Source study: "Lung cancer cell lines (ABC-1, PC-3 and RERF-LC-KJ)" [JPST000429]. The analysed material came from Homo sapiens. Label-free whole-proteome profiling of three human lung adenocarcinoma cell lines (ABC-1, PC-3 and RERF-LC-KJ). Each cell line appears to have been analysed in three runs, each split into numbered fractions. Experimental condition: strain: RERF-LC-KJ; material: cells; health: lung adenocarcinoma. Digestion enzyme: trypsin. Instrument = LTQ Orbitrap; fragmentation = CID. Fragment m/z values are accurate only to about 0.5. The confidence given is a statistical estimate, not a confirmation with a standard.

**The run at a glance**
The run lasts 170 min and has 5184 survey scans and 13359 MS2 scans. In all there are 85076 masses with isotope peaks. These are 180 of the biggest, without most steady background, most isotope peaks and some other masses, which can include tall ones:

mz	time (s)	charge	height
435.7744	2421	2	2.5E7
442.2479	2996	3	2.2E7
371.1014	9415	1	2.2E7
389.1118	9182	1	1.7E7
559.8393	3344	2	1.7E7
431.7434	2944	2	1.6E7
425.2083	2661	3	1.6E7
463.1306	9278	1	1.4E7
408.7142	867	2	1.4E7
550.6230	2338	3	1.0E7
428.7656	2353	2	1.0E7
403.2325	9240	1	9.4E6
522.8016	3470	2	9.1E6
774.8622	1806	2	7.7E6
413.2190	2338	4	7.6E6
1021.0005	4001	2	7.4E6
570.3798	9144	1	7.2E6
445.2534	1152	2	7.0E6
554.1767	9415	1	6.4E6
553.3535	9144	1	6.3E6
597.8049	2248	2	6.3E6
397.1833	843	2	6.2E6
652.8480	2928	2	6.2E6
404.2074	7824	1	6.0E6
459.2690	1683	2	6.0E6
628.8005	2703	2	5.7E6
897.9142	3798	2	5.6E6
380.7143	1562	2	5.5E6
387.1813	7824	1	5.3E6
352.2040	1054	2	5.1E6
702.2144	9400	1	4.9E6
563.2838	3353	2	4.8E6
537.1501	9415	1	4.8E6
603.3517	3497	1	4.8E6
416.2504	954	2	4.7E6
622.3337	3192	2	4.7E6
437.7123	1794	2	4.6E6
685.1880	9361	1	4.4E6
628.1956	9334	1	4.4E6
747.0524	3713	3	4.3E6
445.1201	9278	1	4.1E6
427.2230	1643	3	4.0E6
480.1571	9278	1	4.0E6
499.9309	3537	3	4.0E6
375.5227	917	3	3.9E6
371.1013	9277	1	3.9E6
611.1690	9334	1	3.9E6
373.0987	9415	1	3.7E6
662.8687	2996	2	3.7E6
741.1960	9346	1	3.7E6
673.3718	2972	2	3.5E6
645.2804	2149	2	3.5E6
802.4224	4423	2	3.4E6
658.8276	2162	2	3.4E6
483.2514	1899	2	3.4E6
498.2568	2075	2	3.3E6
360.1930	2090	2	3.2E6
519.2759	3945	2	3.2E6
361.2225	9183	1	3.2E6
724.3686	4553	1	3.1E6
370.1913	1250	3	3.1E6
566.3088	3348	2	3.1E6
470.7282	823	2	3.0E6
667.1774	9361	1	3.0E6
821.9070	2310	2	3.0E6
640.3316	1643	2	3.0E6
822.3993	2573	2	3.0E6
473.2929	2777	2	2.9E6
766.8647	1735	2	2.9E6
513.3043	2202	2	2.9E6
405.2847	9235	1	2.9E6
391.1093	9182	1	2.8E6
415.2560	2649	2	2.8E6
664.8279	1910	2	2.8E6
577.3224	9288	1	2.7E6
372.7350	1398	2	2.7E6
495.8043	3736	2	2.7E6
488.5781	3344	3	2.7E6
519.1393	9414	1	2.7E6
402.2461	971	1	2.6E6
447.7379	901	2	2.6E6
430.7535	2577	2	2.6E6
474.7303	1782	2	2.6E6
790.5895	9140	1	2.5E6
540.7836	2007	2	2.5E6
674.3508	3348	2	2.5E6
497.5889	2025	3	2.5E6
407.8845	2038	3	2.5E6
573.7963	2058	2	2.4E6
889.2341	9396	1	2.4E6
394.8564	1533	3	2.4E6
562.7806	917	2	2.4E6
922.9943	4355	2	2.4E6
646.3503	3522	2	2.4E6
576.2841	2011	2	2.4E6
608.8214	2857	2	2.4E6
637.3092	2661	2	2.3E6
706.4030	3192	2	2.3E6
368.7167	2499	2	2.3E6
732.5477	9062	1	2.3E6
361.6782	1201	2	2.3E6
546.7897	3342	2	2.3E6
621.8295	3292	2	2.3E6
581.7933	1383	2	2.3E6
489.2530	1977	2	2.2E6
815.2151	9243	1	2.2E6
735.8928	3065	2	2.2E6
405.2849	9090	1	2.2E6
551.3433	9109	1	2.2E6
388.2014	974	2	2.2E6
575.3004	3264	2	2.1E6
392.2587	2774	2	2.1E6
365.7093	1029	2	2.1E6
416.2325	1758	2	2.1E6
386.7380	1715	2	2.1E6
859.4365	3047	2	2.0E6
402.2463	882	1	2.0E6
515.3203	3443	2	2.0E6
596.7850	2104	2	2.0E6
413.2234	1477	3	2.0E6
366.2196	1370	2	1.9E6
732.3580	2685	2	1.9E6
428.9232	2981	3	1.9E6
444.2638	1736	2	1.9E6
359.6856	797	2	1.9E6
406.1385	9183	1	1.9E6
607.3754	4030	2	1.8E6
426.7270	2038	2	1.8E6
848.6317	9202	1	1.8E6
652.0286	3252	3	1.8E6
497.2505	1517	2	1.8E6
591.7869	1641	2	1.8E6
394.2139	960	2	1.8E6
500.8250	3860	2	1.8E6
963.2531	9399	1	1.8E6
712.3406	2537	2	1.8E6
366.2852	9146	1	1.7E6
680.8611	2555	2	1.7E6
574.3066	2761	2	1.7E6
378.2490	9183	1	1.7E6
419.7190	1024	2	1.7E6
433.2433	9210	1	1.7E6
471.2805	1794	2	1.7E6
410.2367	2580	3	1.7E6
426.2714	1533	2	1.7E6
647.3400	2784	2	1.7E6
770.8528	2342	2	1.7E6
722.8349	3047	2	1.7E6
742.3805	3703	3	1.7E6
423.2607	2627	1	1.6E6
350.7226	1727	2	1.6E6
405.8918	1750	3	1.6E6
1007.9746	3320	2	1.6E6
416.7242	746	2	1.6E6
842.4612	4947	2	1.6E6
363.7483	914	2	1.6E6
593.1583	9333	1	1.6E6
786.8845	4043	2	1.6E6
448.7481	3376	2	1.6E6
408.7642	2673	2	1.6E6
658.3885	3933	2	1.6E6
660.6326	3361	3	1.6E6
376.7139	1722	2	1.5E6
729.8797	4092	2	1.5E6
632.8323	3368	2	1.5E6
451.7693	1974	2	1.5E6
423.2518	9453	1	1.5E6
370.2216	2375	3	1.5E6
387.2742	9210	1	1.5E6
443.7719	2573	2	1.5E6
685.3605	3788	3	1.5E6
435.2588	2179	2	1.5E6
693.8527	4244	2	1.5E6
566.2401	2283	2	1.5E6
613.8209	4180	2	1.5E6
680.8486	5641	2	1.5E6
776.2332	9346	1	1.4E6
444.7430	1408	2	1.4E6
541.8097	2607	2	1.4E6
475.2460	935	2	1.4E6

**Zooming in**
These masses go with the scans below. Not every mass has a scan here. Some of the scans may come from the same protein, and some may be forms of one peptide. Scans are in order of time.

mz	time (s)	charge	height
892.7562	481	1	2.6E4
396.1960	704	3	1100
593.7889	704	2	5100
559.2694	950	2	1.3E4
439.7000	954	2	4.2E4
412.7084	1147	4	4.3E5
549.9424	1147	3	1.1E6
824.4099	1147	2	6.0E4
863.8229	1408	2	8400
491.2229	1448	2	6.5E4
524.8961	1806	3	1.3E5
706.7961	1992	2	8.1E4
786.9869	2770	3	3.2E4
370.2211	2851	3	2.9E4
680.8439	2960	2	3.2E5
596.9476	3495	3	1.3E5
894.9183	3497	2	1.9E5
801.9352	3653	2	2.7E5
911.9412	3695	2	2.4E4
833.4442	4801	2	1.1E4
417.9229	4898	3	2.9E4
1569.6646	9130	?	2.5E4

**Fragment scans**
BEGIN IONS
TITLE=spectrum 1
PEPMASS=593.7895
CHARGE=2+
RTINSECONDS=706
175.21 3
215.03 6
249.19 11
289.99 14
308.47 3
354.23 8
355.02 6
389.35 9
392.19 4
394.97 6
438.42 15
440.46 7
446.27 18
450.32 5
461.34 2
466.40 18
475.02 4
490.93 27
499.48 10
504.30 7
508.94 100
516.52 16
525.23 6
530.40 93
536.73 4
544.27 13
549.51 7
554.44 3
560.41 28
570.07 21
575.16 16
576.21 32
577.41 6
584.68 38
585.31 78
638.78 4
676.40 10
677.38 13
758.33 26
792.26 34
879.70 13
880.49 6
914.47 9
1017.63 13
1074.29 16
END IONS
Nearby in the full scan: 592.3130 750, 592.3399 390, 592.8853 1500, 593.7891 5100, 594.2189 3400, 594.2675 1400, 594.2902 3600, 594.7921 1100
Peak assignments: y6 at 549.51 | y7 +K at 677.38 | y8 +D at 792.26 | y10^2+ +HS at 508.94 | y11^2+ +A at 544.27 | b10^2+ at 490.93 | b9 or y9 at 879.70 | prec-H2O^2+ at 584.68
Possible peptides:
#1 VAHSDKPGSTST (prob. 0.99)

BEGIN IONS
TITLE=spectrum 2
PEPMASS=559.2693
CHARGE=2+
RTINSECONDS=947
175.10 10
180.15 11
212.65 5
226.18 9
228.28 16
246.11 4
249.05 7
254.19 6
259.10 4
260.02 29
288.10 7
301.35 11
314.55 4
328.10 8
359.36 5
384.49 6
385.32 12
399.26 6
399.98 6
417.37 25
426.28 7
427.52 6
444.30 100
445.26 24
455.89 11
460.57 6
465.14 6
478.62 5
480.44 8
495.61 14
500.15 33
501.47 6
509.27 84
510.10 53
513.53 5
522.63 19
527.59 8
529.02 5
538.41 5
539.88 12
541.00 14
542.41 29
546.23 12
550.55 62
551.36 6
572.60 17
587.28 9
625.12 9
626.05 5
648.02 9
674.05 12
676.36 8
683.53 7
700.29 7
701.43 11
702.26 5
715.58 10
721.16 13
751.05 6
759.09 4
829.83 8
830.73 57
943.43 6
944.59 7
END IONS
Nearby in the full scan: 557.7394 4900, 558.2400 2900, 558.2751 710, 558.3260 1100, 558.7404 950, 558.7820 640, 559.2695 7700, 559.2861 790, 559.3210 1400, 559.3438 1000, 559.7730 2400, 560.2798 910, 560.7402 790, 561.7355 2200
Peak assignments: y1 +R at 175.10 | y4 +PGD at 444.30 | y5 +K at 572.60 | y6 +E at 701.43 | y7 +E at 830.73 | b2 +C[+71.0371]L at 288.10 | b3 +E at 417.37 | b4 +E at 546.23 | y4-H2O at 426.28 | y6-H2O at 683.53 | b3-H2O at 399.26 | a2 at 260.02 | prec-H2O^2+ at 550.55 | y4 iso1 at 445.26 | y6 iso1 at 702.26
Possible peptides:
#1 C[+71.0371]LEEKPGDR (prob. 0.65)
#2 other (prob. 0.35)

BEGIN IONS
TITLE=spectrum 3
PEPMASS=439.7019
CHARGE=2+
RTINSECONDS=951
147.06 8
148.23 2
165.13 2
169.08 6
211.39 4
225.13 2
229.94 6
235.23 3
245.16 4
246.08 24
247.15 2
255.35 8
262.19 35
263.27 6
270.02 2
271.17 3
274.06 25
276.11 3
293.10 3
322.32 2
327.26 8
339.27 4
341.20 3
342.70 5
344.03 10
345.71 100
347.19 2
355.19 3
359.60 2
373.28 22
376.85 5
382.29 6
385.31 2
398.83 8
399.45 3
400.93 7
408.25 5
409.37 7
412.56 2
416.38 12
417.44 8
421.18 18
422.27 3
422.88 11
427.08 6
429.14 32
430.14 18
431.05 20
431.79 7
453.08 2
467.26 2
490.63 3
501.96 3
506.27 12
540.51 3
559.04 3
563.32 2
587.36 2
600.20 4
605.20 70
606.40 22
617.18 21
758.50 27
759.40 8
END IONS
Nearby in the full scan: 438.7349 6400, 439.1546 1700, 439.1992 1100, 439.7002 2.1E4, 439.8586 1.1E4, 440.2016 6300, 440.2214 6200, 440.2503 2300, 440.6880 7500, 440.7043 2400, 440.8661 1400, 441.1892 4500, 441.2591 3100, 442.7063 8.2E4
Peak assignments: y2 +DK at 262.19 | y4 +ED at 506.27 | y5 +V at 605.20 | b2 +C[+71.0371]V at 274.06 | b3 +V at 373.28 | b5 +ED at 617.18 | b3-H2O at 355.19 | a2 at 246.08 | y5 iso1 at 606.40
Possible peptides:
#1 C[+71.0371]VVEDDK (prob. 0.80)
#2 other (prob. 0.20)

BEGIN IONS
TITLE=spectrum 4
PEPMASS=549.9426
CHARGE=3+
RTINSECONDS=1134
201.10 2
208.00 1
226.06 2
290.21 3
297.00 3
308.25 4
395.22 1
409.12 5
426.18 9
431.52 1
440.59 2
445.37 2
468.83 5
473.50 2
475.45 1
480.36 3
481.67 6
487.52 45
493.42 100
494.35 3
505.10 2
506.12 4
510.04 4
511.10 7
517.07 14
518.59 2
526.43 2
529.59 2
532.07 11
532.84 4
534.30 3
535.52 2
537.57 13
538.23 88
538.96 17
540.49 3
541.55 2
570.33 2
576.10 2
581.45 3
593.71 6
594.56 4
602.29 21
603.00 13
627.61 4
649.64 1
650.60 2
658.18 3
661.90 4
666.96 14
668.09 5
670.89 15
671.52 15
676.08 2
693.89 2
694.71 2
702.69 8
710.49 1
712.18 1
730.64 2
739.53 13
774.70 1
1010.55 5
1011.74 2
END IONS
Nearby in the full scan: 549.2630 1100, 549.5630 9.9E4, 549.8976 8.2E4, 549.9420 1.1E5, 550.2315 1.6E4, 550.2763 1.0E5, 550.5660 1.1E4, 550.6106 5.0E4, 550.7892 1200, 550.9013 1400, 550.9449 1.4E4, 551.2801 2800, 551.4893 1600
Peak assignments: y3 +SFR at 409.12 | y4 +A at 480.36 | y5 +T at 581.45 | y10 at 1010.55 | y12^2+ +DK at 627.61 | y13^2+ +S at 670.89 | y14^2+ +H at 739.53 | y14^3+ at 493.42 | y15^3+ +A at 517.07 | b3 +VAH at 308.25 | b5 +SD at 510.04 | b11^2+ at 534.30 | y14-H2O^3+ at 487.52 | b3-H2O at 290.21 | y10 iso1 at 1011.74
Possible peptides:
#1 VAHSDKPGSTSTASFR (prob. 0.90)

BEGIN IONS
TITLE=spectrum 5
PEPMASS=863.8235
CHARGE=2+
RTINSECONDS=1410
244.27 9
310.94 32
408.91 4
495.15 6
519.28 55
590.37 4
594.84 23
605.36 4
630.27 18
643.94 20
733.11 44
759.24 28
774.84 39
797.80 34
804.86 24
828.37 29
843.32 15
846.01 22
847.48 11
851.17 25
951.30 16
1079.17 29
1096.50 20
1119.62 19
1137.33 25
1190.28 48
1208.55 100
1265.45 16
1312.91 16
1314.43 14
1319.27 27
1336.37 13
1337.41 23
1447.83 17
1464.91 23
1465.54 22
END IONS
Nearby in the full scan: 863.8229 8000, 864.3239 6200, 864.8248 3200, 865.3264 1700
Peak assignments: y6 at 590.37 | y10 at 1079.17 | y11 +E at 1208.55 | y12 +G at 1265.45 | y13 +A at 1336.37 | b9 at 951.30 | b11 +DA at 1137.33 | b13 +AE at 1337.41 | b15 +GA at 1465.54 | y2-H2O at 244.27 | b7-H2O at 630.27 | b11-H2O at 1119.62 | y5 or b6 at 519.28 | b8-H2O or y8-NH3 at 759.24
Possible peptides:
#1 TSDSAGEEC[+71.0371]DAAEGAEN (prob. 0.90)

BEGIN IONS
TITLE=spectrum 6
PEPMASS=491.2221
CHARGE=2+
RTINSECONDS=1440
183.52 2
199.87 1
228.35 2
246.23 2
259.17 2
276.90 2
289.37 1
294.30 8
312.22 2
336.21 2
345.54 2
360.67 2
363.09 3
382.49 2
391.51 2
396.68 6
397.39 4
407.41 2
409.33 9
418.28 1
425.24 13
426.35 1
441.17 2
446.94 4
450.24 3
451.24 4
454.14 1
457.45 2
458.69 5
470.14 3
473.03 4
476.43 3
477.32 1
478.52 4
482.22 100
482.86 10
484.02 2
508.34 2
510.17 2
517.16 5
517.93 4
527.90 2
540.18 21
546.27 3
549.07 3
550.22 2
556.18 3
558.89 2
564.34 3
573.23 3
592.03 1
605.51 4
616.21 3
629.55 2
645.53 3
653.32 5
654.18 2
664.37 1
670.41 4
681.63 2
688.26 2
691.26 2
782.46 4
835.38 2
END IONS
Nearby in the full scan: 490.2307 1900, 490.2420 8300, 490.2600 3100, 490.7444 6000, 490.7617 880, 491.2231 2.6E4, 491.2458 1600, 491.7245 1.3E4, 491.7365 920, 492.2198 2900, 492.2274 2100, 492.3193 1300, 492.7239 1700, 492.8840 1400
Peak assignments: y2 +M(ox)K at 294.30 | y3 +D at 409.33 | y4 +M at 540.18 | y5 +I at 653.32 | y6 +E at 782.46 | b5 at 573.23 | b4-NH3 at 425.24 | b6-H2O at 670.41 | prec-H2O^2+ at 482.22 | b4-NH3 iso1 at 426.35 | y5 iso1 at 654.18
Possible peptides:
#1 QAEIMDM(ox)K (prob. 0.99)

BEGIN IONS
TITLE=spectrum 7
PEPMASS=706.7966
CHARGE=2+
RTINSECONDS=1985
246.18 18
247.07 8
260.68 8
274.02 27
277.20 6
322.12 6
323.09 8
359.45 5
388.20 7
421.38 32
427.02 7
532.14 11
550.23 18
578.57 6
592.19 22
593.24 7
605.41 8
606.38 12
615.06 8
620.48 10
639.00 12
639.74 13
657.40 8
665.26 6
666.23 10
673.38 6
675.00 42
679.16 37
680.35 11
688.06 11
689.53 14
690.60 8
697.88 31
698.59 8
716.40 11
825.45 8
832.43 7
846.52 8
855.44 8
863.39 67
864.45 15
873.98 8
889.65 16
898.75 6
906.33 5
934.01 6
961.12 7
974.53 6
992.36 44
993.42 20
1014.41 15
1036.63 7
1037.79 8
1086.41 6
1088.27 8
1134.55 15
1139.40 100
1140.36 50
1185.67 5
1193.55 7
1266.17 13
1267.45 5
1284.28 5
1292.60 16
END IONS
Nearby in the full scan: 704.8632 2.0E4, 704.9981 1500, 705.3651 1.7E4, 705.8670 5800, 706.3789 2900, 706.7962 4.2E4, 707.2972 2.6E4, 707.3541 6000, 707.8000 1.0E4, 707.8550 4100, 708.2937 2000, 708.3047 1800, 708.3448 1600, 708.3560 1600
Peak assignments: y6 at 716.40 | y7 +M[+15.9949] at 863.39 | y8 +E at 992.36 | y9 +F at 1139.40 | b2 +C[+71.0371]V at 274.02 | b3 +F at 421.38 | b4 +E at 550.23 | y8-H2O at 974.53 | b4-H2O at 532.14 | b5-H2O at 679.16 | a2 at 246.18 | prec-H2O^2+ at 697.88 | b5-H2O iso1 at 680.35 | y7 iso1 at 864.45 | y8 iso1 at 993.42 | y9 iso1 at 1140.36
Possible peptides:
#1 C[+71.0371]VFEM[+15.9949]PNENDK (prob. 0.90)

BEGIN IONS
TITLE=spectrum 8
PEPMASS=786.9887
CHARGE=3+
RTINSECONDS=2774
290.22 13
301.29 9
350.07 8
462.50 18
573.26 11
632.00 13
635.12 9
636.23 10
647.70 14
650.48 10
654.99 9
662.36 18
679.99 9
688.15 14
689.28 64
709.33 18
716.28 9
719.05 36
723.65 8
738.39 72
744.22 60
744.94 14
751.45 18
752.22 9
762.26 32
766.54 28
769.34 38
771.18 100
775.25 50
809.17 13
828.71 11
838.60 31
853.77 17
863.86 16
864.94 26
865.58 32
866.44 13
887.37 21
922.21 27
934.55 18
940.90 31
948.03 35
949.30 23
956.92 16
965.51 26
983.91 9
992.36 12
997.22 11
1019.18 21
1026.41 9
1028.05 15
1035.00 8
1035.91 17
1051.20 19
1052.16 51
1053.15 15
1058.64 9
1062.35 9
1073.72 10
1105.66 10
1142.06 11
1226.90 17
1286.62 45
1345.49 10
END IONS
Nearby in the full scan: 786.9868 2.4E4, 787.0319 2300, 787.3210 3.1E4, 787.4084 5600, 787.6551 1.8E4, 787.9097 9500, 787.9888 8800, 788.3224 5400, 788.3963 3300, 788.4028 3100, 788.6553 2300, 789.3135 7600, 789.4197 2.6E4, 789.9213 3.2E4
Peak assignments: y13^2+ at 775.25 | y18^3+ at 744.22 | y5-NH3 at 573.26 | b15-H2O^2+ at 940.90
Possible peptides:
#1 EQEEM(ox)M(ox)QEQEEKMGEQEGK (prob. 0.75)
#2 EQEEM(ox)MQEQEEKM(ox)GEQEGK (prob. 0.10)
#3 EQEEMM(ox)QEQEEKM(ox)GEQEGK (prob. 0.05)

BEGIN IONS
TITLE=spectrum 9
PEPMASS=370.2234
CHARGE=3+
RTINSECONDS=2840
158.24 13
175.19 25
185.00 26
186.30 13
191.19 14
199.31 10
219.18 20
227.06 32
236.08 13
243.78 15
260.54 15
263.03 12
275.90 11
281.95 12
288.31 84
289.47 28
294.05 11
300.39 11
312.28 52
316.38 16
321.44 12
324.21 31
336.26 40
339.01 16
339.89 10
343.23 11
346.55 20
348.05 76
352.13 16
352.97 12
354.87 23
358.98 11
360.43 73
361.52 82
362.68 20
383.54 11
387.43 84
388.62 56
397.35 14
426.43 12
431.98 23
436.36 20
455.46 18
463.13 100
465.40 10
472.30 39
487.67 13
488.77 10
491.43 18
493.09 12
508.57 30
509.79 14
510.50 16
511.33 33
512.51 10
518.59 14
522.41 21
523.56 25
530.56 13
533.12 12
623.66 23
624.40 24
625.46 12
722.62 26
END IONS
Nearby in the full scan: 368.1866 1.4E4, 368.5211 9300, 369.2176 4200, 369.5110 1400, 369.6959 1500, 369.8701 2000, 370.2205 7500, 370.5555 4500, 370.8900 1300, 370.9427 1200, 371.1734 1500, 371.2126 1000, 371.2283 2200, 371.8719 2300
Peak assignments: y1 +R at 175.19 | y2 +I at 288.31 | y3 +V at 387.43 | y4^2+ +H at 263.03 | y5 +V at 623.66 | y5^2+ at 312.28 | y7^2+ +EV at 426.43 | b4^2+ at 243.78 | y6 or b6 at 722.62
Possible peptides:
#1 RTEVVHVIR (prob. 0.50)
#2 other (prob. 0.50)

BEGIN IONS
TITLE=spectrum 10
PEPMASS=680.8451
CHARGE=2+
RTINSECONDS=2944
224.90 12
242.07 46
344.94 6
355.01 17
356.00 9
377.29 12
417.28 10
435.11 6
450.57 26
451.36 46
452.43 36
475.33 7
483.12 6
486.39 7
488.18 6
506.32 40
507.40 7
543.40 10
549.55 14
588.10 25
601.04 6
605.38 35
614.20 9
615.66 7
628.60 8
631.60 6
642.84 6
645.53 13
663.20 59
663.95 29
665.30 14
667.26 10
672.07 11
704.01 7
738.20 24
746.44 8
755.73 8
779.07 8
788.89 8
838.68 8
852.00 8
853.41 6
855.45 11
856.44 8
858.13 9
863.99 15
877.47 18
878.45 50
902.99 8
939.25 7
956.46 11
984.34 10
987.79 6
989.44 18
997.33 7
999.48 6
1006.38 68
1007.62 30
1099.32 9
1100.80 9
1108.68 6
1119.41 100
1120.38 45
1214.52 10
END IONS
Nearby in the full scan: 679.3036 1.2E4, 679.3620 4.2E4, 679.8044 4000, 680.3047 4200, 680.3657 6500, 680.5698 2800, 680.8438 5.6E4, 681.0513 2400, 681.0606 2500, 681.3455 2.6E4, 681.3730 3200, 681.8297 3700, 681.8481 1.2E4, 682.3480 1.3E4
Peak assignments: y3 +DDK at 377.29 | y4 +E at 506.32 | y5 +V at 605.38 | y7 +C[+71.0371]V at 878.45 | y8 +Q at 1006.38 | y9 +I at 1119.41 | b2 +LQ at 242.07 | b3 +I at 355.01 | b4 +Q at 483.12 | b7 +C[+71.0371]VV at 855.45 | b8 +E at 984.34 | b9 +D at 1099.32 | b10 +D at 1214.52 | y4-H2O at 488.18 | y8-NH3 at 989.44 | prec-H2O^2+ at 672.07 | y4 iso1 at 507.40 | y9 iso1 at 1120.38
Possible peptides:
#1 LQIQC[+71.0371]VVEDDK (prob. 0.90)

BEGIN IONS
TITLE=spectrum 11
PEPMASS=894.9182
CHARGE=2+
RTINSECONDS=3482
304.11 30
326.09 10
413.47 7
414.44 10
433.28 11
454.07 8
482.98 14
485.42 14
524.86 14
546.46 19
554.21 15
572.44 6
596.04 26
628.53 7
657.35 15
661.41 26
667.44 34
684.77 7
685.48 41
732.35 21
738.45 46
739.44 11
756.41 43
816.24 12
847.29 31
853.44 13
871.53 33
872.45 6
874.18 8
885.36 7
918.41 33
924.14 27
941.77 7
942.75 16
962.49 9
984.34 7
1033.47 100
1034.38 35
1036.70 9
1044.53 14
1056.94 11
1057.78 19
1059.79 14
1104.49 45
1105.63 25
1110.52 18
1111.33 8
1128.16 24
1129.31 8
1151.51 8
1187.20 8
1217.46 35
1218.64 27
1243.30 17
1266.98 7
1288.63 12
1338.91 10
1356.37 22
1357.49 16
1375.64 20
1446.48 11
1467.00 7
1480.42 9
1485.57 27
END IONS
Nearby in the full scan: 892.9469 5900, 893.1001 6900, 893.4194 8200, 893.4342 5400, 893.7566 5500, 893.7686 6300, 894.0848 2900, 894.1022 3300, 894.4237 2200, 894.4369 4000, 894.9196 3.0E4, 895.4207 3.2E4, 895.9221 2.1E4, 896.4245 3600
Peak assignments: y2 +ER at 304.11 | y3 +E at 433.28 | y4 +L at 546.46 | y5 +D at 661.41 | y6 +A at 732.35 | y7 +D at 847.29 | y8 +A at 918.41 | y9 +D at 1033.47 | y10 +A at 1104.49 | y11 +L at 1217.46 | y12 +A at 1288.63 | y13 +S at 1375.64 | y14 +A at 1446.48 | b5 at 414.44 | b7 +SA at 572.44 | b8 +L at 685.48 | b9 +A at 756.41 | b10 +D at 871.53 | b14 at 1243.30 | b16 +LE at 1485.57 | b7-H2O at 554.21 | b8-H2O at 667.44 | b9-H2O at 738.45 | b10-H2O at 853.44 | b13-H2O at 1110.52 | a8 at 657.35 | b9-H2O iso1 at 739.44 | b10 iso1 at 872.45 | y9 iso1 at 1034.38 | y10 iso1 at 1105.63 | b13-H2O iso1 at 1111.33 | y11 iso1 at 1218.64
Possible peptides:
#1 AEAAASALADADADLEER (prob. 0.99)

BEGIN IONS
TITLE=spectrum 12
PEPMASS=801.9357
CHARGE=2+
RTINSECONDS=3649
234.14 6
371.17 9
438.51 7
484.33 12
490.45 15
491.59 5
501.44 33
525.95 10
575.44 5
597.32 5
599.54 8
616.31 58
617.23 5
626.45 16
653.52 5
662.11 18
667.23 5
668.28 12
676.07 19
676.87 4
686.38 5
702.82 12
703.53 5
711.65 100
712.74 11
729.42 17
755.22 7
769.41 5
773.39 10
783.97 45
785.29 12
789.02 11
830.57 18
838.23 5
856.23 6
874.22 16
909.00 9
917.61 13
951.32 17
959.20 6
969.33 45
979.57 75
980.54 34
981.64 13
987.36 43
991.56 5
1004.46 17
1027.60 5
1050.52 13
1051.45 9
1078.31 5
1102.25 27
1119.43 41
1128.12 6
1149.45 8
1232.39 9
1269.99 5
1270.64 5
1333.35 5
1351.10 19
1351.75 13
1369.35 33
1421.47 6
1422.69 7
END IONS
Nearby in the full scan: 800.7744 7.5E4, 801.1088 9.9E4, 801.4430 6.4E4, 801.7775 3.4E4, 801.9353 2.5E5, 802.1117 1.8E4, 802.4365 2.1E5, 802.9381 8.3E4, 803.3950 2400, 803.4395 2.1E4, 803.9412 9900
Peak assignments: y2 +SK at 234.14 | y5 +PAV at 501.44 | y6 +D at 616.31 | y7 +I at 729.42 | y8 +T at 830.57 | y9 +S at 917.61 | y10 +S at 1004.46 | y11 +D at 1119.43 | y12 +I at 1232.39 | b4 at 371.17 | b5 +I at 484.33 | b7 +DS at 686.38 | b8 +S at 773.39 | b9 +T at 874.22 | b10 +I at 987.36 | b13 +DPA at 1270.64 | b7-H2O at 668.28 | b8-H2O at 755.22 | b9-H2O at 856.23 | b10-H2O at 969.33 | b14-H2O at 1351.75 | y6 iso1 at 617.23
Possible peptides:
#1 GSLLIDSSTIDPAVSK (prob. 0.99)

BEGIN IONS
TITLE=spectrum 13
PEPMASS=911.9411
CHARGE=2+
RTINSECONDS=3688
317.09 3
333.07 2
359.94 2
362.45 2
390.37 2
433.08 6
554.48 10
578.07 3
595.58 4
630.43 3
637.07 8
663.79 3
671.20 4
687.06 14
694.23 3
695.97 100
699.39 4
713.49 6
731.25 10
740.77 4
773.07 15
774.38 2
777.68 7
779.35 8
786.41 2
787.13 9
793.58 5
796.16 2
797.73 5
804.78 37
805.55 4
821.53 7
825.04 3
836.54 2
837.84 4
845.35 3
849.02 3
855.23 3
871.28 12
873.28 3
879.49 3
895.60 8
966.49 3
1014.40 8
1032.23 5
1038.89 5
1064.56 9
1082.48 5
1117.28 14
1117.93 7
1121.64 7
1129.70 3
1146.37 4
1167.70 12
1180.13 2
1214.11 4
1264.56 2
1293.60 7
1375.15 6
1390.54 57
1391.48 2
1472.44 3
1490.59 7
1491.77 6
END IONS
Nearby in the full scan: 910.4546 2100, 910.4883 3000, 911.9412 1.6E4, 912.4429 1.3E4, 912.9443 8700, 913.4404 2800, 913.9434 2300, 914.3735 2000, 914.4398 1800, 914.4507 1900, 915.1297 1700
Peak assignments: y2 +WK at 333.07 | y6 at 779.35 | y9 +TSD at 1082.48 | y11 +PN at 1293.60 | y12 +P at 1390.54 | y12^2+ at 695.97 | y13^2+ +A at 731.25 | y14^2+ +F at 804.78 | b4 at 433.08 | b14 at 1490.59 | y9-H2O at 1064.56 | y12-H2O^2+ at 687.06 | b14 iso1 at 1491.77
Possible peptides:
#1 TIFAPPNTSDM(ox)EAVWK (prob. 0.99)

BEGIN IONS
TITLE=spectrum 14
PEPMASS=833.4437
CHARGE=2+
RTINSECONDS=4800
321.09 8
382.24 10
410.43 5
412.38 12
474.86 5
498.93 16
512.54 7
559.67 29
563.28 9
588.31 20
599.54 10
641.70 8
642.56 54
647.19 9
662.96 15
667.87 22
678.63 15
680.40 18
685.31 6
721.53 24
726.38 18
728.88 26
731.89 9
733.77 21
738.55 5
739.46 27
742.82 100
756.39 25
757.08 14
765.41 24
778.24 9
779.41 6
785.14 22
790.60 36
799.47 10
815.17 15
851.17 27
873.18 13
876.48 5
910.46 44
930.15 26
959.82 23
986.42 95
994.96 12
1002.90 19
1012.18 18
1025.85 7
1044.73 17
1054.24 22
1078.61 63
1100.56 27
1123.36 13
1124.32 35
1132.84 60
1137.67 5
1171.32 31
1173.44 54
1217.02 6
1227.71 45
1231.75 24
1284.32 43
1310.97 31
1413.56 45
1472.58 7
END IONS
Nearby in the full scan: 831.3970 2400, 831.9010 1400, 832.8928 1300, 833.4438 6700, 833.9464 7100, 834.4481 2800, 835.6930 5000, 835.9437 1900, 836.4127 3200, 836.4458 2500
Peak assignments: y3 +EAY at 382.24 | y6 +NAI at 680.40 | y10 at 1078.61 | b4 at 474.86 | b5 +L at 588.31 | b6 +P at 685.31 | b8 +TS at 873.18 | b9 +I at 986.42 | b10 +N at 1100.56 | b11 +A at 1171.32 | b13 +IE at 1413.56
Possible peptides:
#1 IITM(ox)LPTSINAIEAY (prob. 0.99)

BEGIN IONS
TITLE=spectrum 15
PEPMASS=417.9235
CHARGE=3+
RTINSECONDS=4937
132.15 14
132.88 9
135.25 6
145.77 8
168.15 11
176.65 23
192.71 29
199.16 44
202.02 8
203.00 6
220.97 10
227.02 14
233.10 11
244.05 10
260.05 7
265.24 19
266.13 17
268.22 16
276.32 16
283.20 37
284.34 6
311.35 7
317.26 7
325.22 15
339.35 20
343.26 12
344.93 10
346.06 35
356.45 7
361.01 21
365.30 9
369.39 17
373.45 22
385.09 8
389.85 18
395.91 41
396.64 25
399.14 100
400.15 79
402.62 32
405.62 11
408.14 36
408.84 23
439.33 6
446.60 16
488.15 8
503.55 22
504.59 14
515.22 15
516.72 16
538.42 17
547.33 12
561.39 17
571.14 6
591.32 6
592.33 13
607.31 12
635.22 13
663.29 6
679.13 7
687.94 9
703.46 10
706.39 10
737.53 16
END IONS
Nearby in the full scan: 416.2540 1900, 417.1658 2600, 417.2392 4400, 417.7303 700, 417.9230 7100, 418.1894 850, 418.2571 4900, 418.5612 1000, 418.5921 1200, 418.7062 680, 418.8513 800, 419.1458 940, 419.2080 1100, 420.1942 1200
Peak assignments: y2 +TR at 276.32 | y5^2+ +RRP at 343.26
Possible peptides:
#1 IPVAANRRPTR isolated at M+1 (prob. 0.25)
#2 other (prob. 0.75)

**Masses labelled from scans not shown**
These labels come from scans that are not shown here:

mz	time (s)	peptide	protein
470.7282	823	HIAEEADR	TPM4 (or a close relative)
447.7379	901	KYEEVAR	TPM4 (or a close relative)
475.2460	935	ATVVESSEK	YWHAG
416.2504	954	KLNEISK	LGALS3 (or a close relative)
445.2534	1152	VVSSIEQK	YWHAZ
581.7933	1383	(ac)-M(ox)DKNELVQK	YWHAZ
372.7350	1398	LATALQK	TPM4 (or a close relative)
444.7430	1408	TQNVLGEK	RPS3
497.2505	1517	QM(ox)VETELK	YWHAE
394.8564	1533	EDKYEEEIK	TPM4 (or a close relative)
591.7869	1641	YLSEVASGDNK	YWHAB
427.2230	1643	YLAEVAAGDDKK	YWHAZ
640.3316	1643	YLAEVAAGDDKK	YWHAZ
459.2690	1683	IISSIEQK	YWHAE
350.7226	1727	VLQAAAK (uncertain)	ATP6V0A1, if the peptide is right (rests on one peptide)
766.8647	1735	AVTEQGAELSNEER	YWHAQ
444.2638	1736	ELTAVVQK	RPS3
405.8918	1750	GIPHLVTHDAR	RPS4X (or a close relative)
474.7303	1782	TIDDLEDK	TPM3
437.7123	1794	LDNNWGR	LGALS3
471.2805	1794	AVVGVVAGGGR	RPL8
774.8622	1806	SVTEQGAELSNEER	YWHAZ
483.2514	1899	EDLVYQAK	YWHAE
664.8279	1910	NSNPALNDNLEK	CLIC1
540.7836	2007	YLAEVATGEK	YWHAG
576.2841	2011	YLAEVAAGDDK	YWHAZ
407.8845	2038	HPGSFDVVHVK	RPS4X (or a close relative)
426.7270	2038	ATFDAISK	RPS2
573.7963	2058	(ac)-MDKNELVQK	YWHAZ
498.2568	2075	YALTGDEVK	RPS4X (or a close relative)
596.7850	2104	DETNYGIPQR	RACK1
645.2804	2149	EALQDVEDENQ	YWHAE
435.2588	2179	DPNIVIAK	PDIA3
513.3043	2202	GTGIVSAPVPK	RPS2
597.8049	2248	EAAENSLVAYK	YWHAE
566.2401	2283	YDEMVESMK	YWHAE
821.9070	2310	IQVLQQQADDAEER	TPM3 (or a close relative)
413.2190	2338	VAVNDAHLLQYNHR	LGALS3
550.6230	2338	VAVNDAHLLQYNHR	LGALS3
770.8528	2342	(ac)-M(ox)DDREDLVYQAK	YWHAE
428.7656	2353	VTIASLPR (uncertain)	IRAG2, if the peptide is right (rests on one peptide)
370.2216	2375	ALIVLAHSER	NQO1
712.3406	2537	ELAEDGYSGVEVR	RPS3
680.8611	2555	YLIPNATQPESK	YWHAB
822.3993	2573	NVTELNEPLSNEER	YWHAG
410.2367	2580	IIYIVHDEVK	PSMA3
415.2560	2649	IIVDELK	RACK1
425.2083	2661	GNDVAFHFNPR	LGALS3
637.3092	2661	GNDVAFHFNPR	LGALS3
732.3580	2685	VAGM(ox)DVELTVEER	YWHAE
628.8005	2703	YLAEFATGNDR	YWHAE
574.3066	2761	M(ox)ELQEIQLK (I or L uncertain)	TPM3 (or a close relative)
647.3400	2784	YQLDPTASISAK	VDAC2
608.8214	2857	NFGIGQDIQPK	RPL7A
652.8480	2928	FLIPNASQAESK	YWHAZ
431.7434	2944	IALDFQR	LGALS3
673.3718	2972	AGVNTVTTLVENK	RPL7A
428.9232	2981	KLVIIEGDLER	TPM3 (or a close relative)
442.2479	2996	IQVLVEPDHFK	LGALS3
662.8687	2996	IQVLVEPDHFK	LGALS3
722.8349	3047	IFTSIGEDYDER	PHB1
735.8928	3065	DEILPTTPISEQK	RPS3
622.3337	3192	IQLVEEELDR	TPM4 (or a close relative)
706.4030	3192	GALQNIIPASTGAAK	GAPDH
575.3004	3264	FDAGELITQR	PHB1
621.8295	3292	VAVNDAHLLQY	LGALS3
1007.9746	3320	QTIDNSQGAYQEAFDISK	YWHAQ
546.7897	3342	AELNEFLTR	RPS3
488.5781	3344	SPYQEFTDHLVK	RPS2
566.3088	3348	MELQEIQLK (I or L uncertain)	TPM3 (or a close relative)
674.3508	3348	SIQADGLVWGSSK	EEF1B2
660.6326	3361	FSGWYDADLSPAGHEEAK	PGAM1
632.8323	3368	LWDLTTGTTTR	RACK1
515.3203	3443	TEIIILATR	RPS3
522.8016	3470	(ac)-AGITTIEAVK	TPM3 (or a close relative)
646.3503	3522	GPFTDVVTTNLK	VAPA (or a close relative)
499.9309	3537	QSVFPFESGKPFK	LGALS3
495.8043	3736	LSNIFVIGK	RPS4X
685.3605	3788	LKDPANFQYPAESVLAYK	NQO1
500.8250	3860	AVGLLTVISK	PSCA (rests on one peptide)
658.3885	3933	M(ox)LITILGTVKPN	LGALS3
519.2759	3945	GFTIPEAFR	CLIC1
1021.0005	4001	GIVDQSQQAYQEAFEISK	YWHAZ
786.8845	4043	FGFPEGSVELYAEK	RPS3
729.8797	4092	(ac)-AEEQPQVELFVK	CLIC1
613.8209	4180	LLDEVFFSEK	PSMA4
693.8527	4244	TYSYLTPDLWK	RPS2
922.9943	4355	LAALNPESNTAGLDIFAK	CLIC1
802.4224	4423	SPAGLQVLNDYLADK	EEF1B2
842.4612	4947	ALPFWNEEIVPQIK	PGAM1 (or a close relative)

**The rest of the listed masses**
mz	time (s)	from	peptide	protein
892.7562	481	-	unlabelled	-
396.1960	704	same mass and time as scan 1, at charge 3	VAHSDKPGSTST	VAPA
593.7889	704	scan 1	VAHSDKPGSTST	VAPA
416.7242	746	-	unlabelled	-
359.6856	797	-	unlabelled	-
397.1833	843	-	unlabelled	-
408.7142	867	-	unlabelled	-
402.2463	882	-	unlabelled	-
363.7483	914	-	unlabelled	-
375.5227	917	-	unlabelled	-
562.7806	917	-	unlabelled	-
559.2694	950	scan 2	C[+71.0371]LEEKPGDR (uncertain)	RPL8, if the peptide is right
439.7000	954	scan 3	C[+71.0371]VVEDDK (uncertain)	EEF1D (or a close relative), if the peptide is right
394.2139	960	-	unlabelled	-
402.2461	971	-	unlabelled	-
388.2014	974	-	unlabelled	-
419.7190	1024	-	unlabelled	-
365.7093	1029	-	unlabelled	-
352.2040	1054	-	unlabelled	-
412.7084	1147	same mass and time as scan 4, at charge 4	VAHSDKPGSTSTASFR	VAPA
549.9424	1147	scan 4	VAHSDKPGSTSTASFR	VAPA
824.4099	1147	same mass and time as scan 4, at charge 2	VAHSDKPGSTSTASFR	VAPA
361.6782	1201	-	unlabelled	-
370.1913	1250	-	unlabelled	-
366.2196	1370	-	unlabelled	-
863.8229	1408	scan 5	TSDSAGEEC[+71.0371]DAAEGAEN	YWHAQ
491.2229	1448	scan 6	QAEIMDM(ox)K	CHMP2A
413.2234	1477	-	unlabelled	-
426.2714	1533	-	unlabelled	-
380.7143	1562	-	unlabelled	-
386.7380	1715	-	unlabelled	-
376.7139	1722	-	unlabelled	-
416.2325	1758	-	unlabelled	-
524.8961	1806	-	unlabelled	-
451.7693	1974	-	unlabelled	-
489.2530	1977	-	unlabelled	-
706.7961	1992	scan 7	C[+71.0371]VFEM[+15.9949]PNENDK	VAPA
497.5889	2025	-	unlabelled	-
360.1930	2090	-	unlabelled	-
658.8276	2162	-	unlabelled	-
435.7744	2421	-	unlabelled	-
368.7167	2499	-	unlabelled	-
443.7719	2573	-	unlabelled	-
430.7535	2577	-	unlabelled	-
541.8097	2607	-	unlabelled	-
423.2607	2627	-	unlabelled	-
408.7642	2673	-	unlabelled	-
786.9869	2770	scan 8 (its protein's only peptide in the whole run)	EQEEM(ox)M(ox)QEQEEKMGEQEGK (site uncertain)	GOLGA6L24 (or a close relative) (rests on one peptide)
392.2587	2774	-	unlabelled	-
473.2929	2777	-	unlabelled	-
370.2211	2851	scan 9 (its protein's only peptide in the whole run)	RTEVVHVIR (uncertain)	ANK3, if the peptide is right (rests on one peptide)
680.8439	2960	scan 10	LQIQC[+71.0371]VVEDDK	EEF1D (or a close relative)
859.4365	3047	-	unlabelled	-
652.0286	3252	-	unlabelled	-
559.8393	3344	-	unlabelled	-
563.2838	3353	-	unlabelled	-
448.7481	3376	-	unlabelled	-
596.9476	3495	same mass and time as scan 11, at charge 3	AEAAASALADADADLEER	CHMP2A
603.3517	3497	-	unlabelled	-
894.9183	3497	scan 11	AEAAASALADADADLEER	CHMP2A
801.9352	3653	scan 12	GSLLIDSSTIDPAVSK	HIBADH
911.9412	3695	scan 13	TIFAPPNTSDM(ox)EAVWK	VAPA
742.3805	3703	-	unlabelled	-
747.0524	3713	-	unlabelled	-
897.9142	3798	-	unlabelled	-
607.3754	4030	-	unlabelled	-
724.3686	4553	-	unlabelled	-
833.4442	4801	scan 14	IITM(ox)LPTSINAIEAY	HIBADH
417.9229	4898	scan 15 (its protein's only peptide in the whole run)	IPVAANRRPTR isolated at M+1 (only a guess)	TMEM132B, if the peptide is right (rests on one peptide)
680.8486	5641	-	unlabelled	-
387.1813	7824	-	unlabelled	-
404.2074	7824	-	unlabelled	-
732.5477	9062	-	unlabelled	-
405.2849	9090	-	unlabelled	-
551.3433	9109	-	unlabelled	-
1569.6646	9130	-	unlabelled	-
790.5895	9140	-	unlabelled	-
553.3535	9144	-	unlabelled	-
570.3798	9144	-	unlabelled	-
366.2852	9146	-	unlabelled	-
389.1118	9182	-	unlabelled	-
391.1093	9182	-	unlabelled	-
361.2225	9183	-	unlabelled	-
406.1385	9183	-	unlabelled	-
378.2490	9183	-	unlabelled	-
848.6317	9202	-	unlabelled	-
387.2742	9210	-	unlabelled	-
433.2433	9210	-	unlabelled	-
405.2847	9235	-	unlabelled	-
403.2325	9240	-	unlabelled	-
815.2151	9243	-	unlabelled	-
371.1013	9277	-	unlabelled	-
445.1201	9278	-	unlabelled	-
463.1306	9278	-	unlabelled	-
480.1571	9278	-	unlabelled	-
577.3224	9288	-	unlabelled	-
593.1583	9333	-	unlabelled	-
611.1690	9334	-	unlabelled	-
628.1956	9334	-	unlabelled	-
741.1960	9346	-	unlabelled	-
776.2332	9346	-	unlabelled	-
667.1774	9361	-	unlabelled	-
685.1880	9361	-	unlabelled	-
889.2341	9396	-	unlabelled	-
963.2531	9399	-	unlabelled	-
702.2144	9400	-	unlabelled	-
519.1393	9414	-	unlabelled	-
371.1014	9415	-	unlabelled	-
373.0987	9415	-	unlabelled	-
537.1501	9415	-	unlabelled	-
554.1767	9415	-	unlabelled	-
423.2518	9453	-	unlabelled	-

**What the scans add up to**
- Scans 1, 4, 7 and 13: 4 peptides of Vesicle-associated membrane protein-associated protein A (VAPA, Q9P0L0). These scans cover residues 99-114, 128-138 and 206-221 of its 249 residues.
- Scans 6 and 11: 2 peptides of Charged multivesicular body protein 2a (CHMP2A, O43633). These scans cover residues 132-139 and 198-215 of its 222 residues.
- Scans 12 and 14: 2 peptides of 3-hydroxyisobutyrate dehydrogenase, mitochondrial (HIBADH, P31937). These scans cover residues 99-113 and 126-141 of its 336 residues.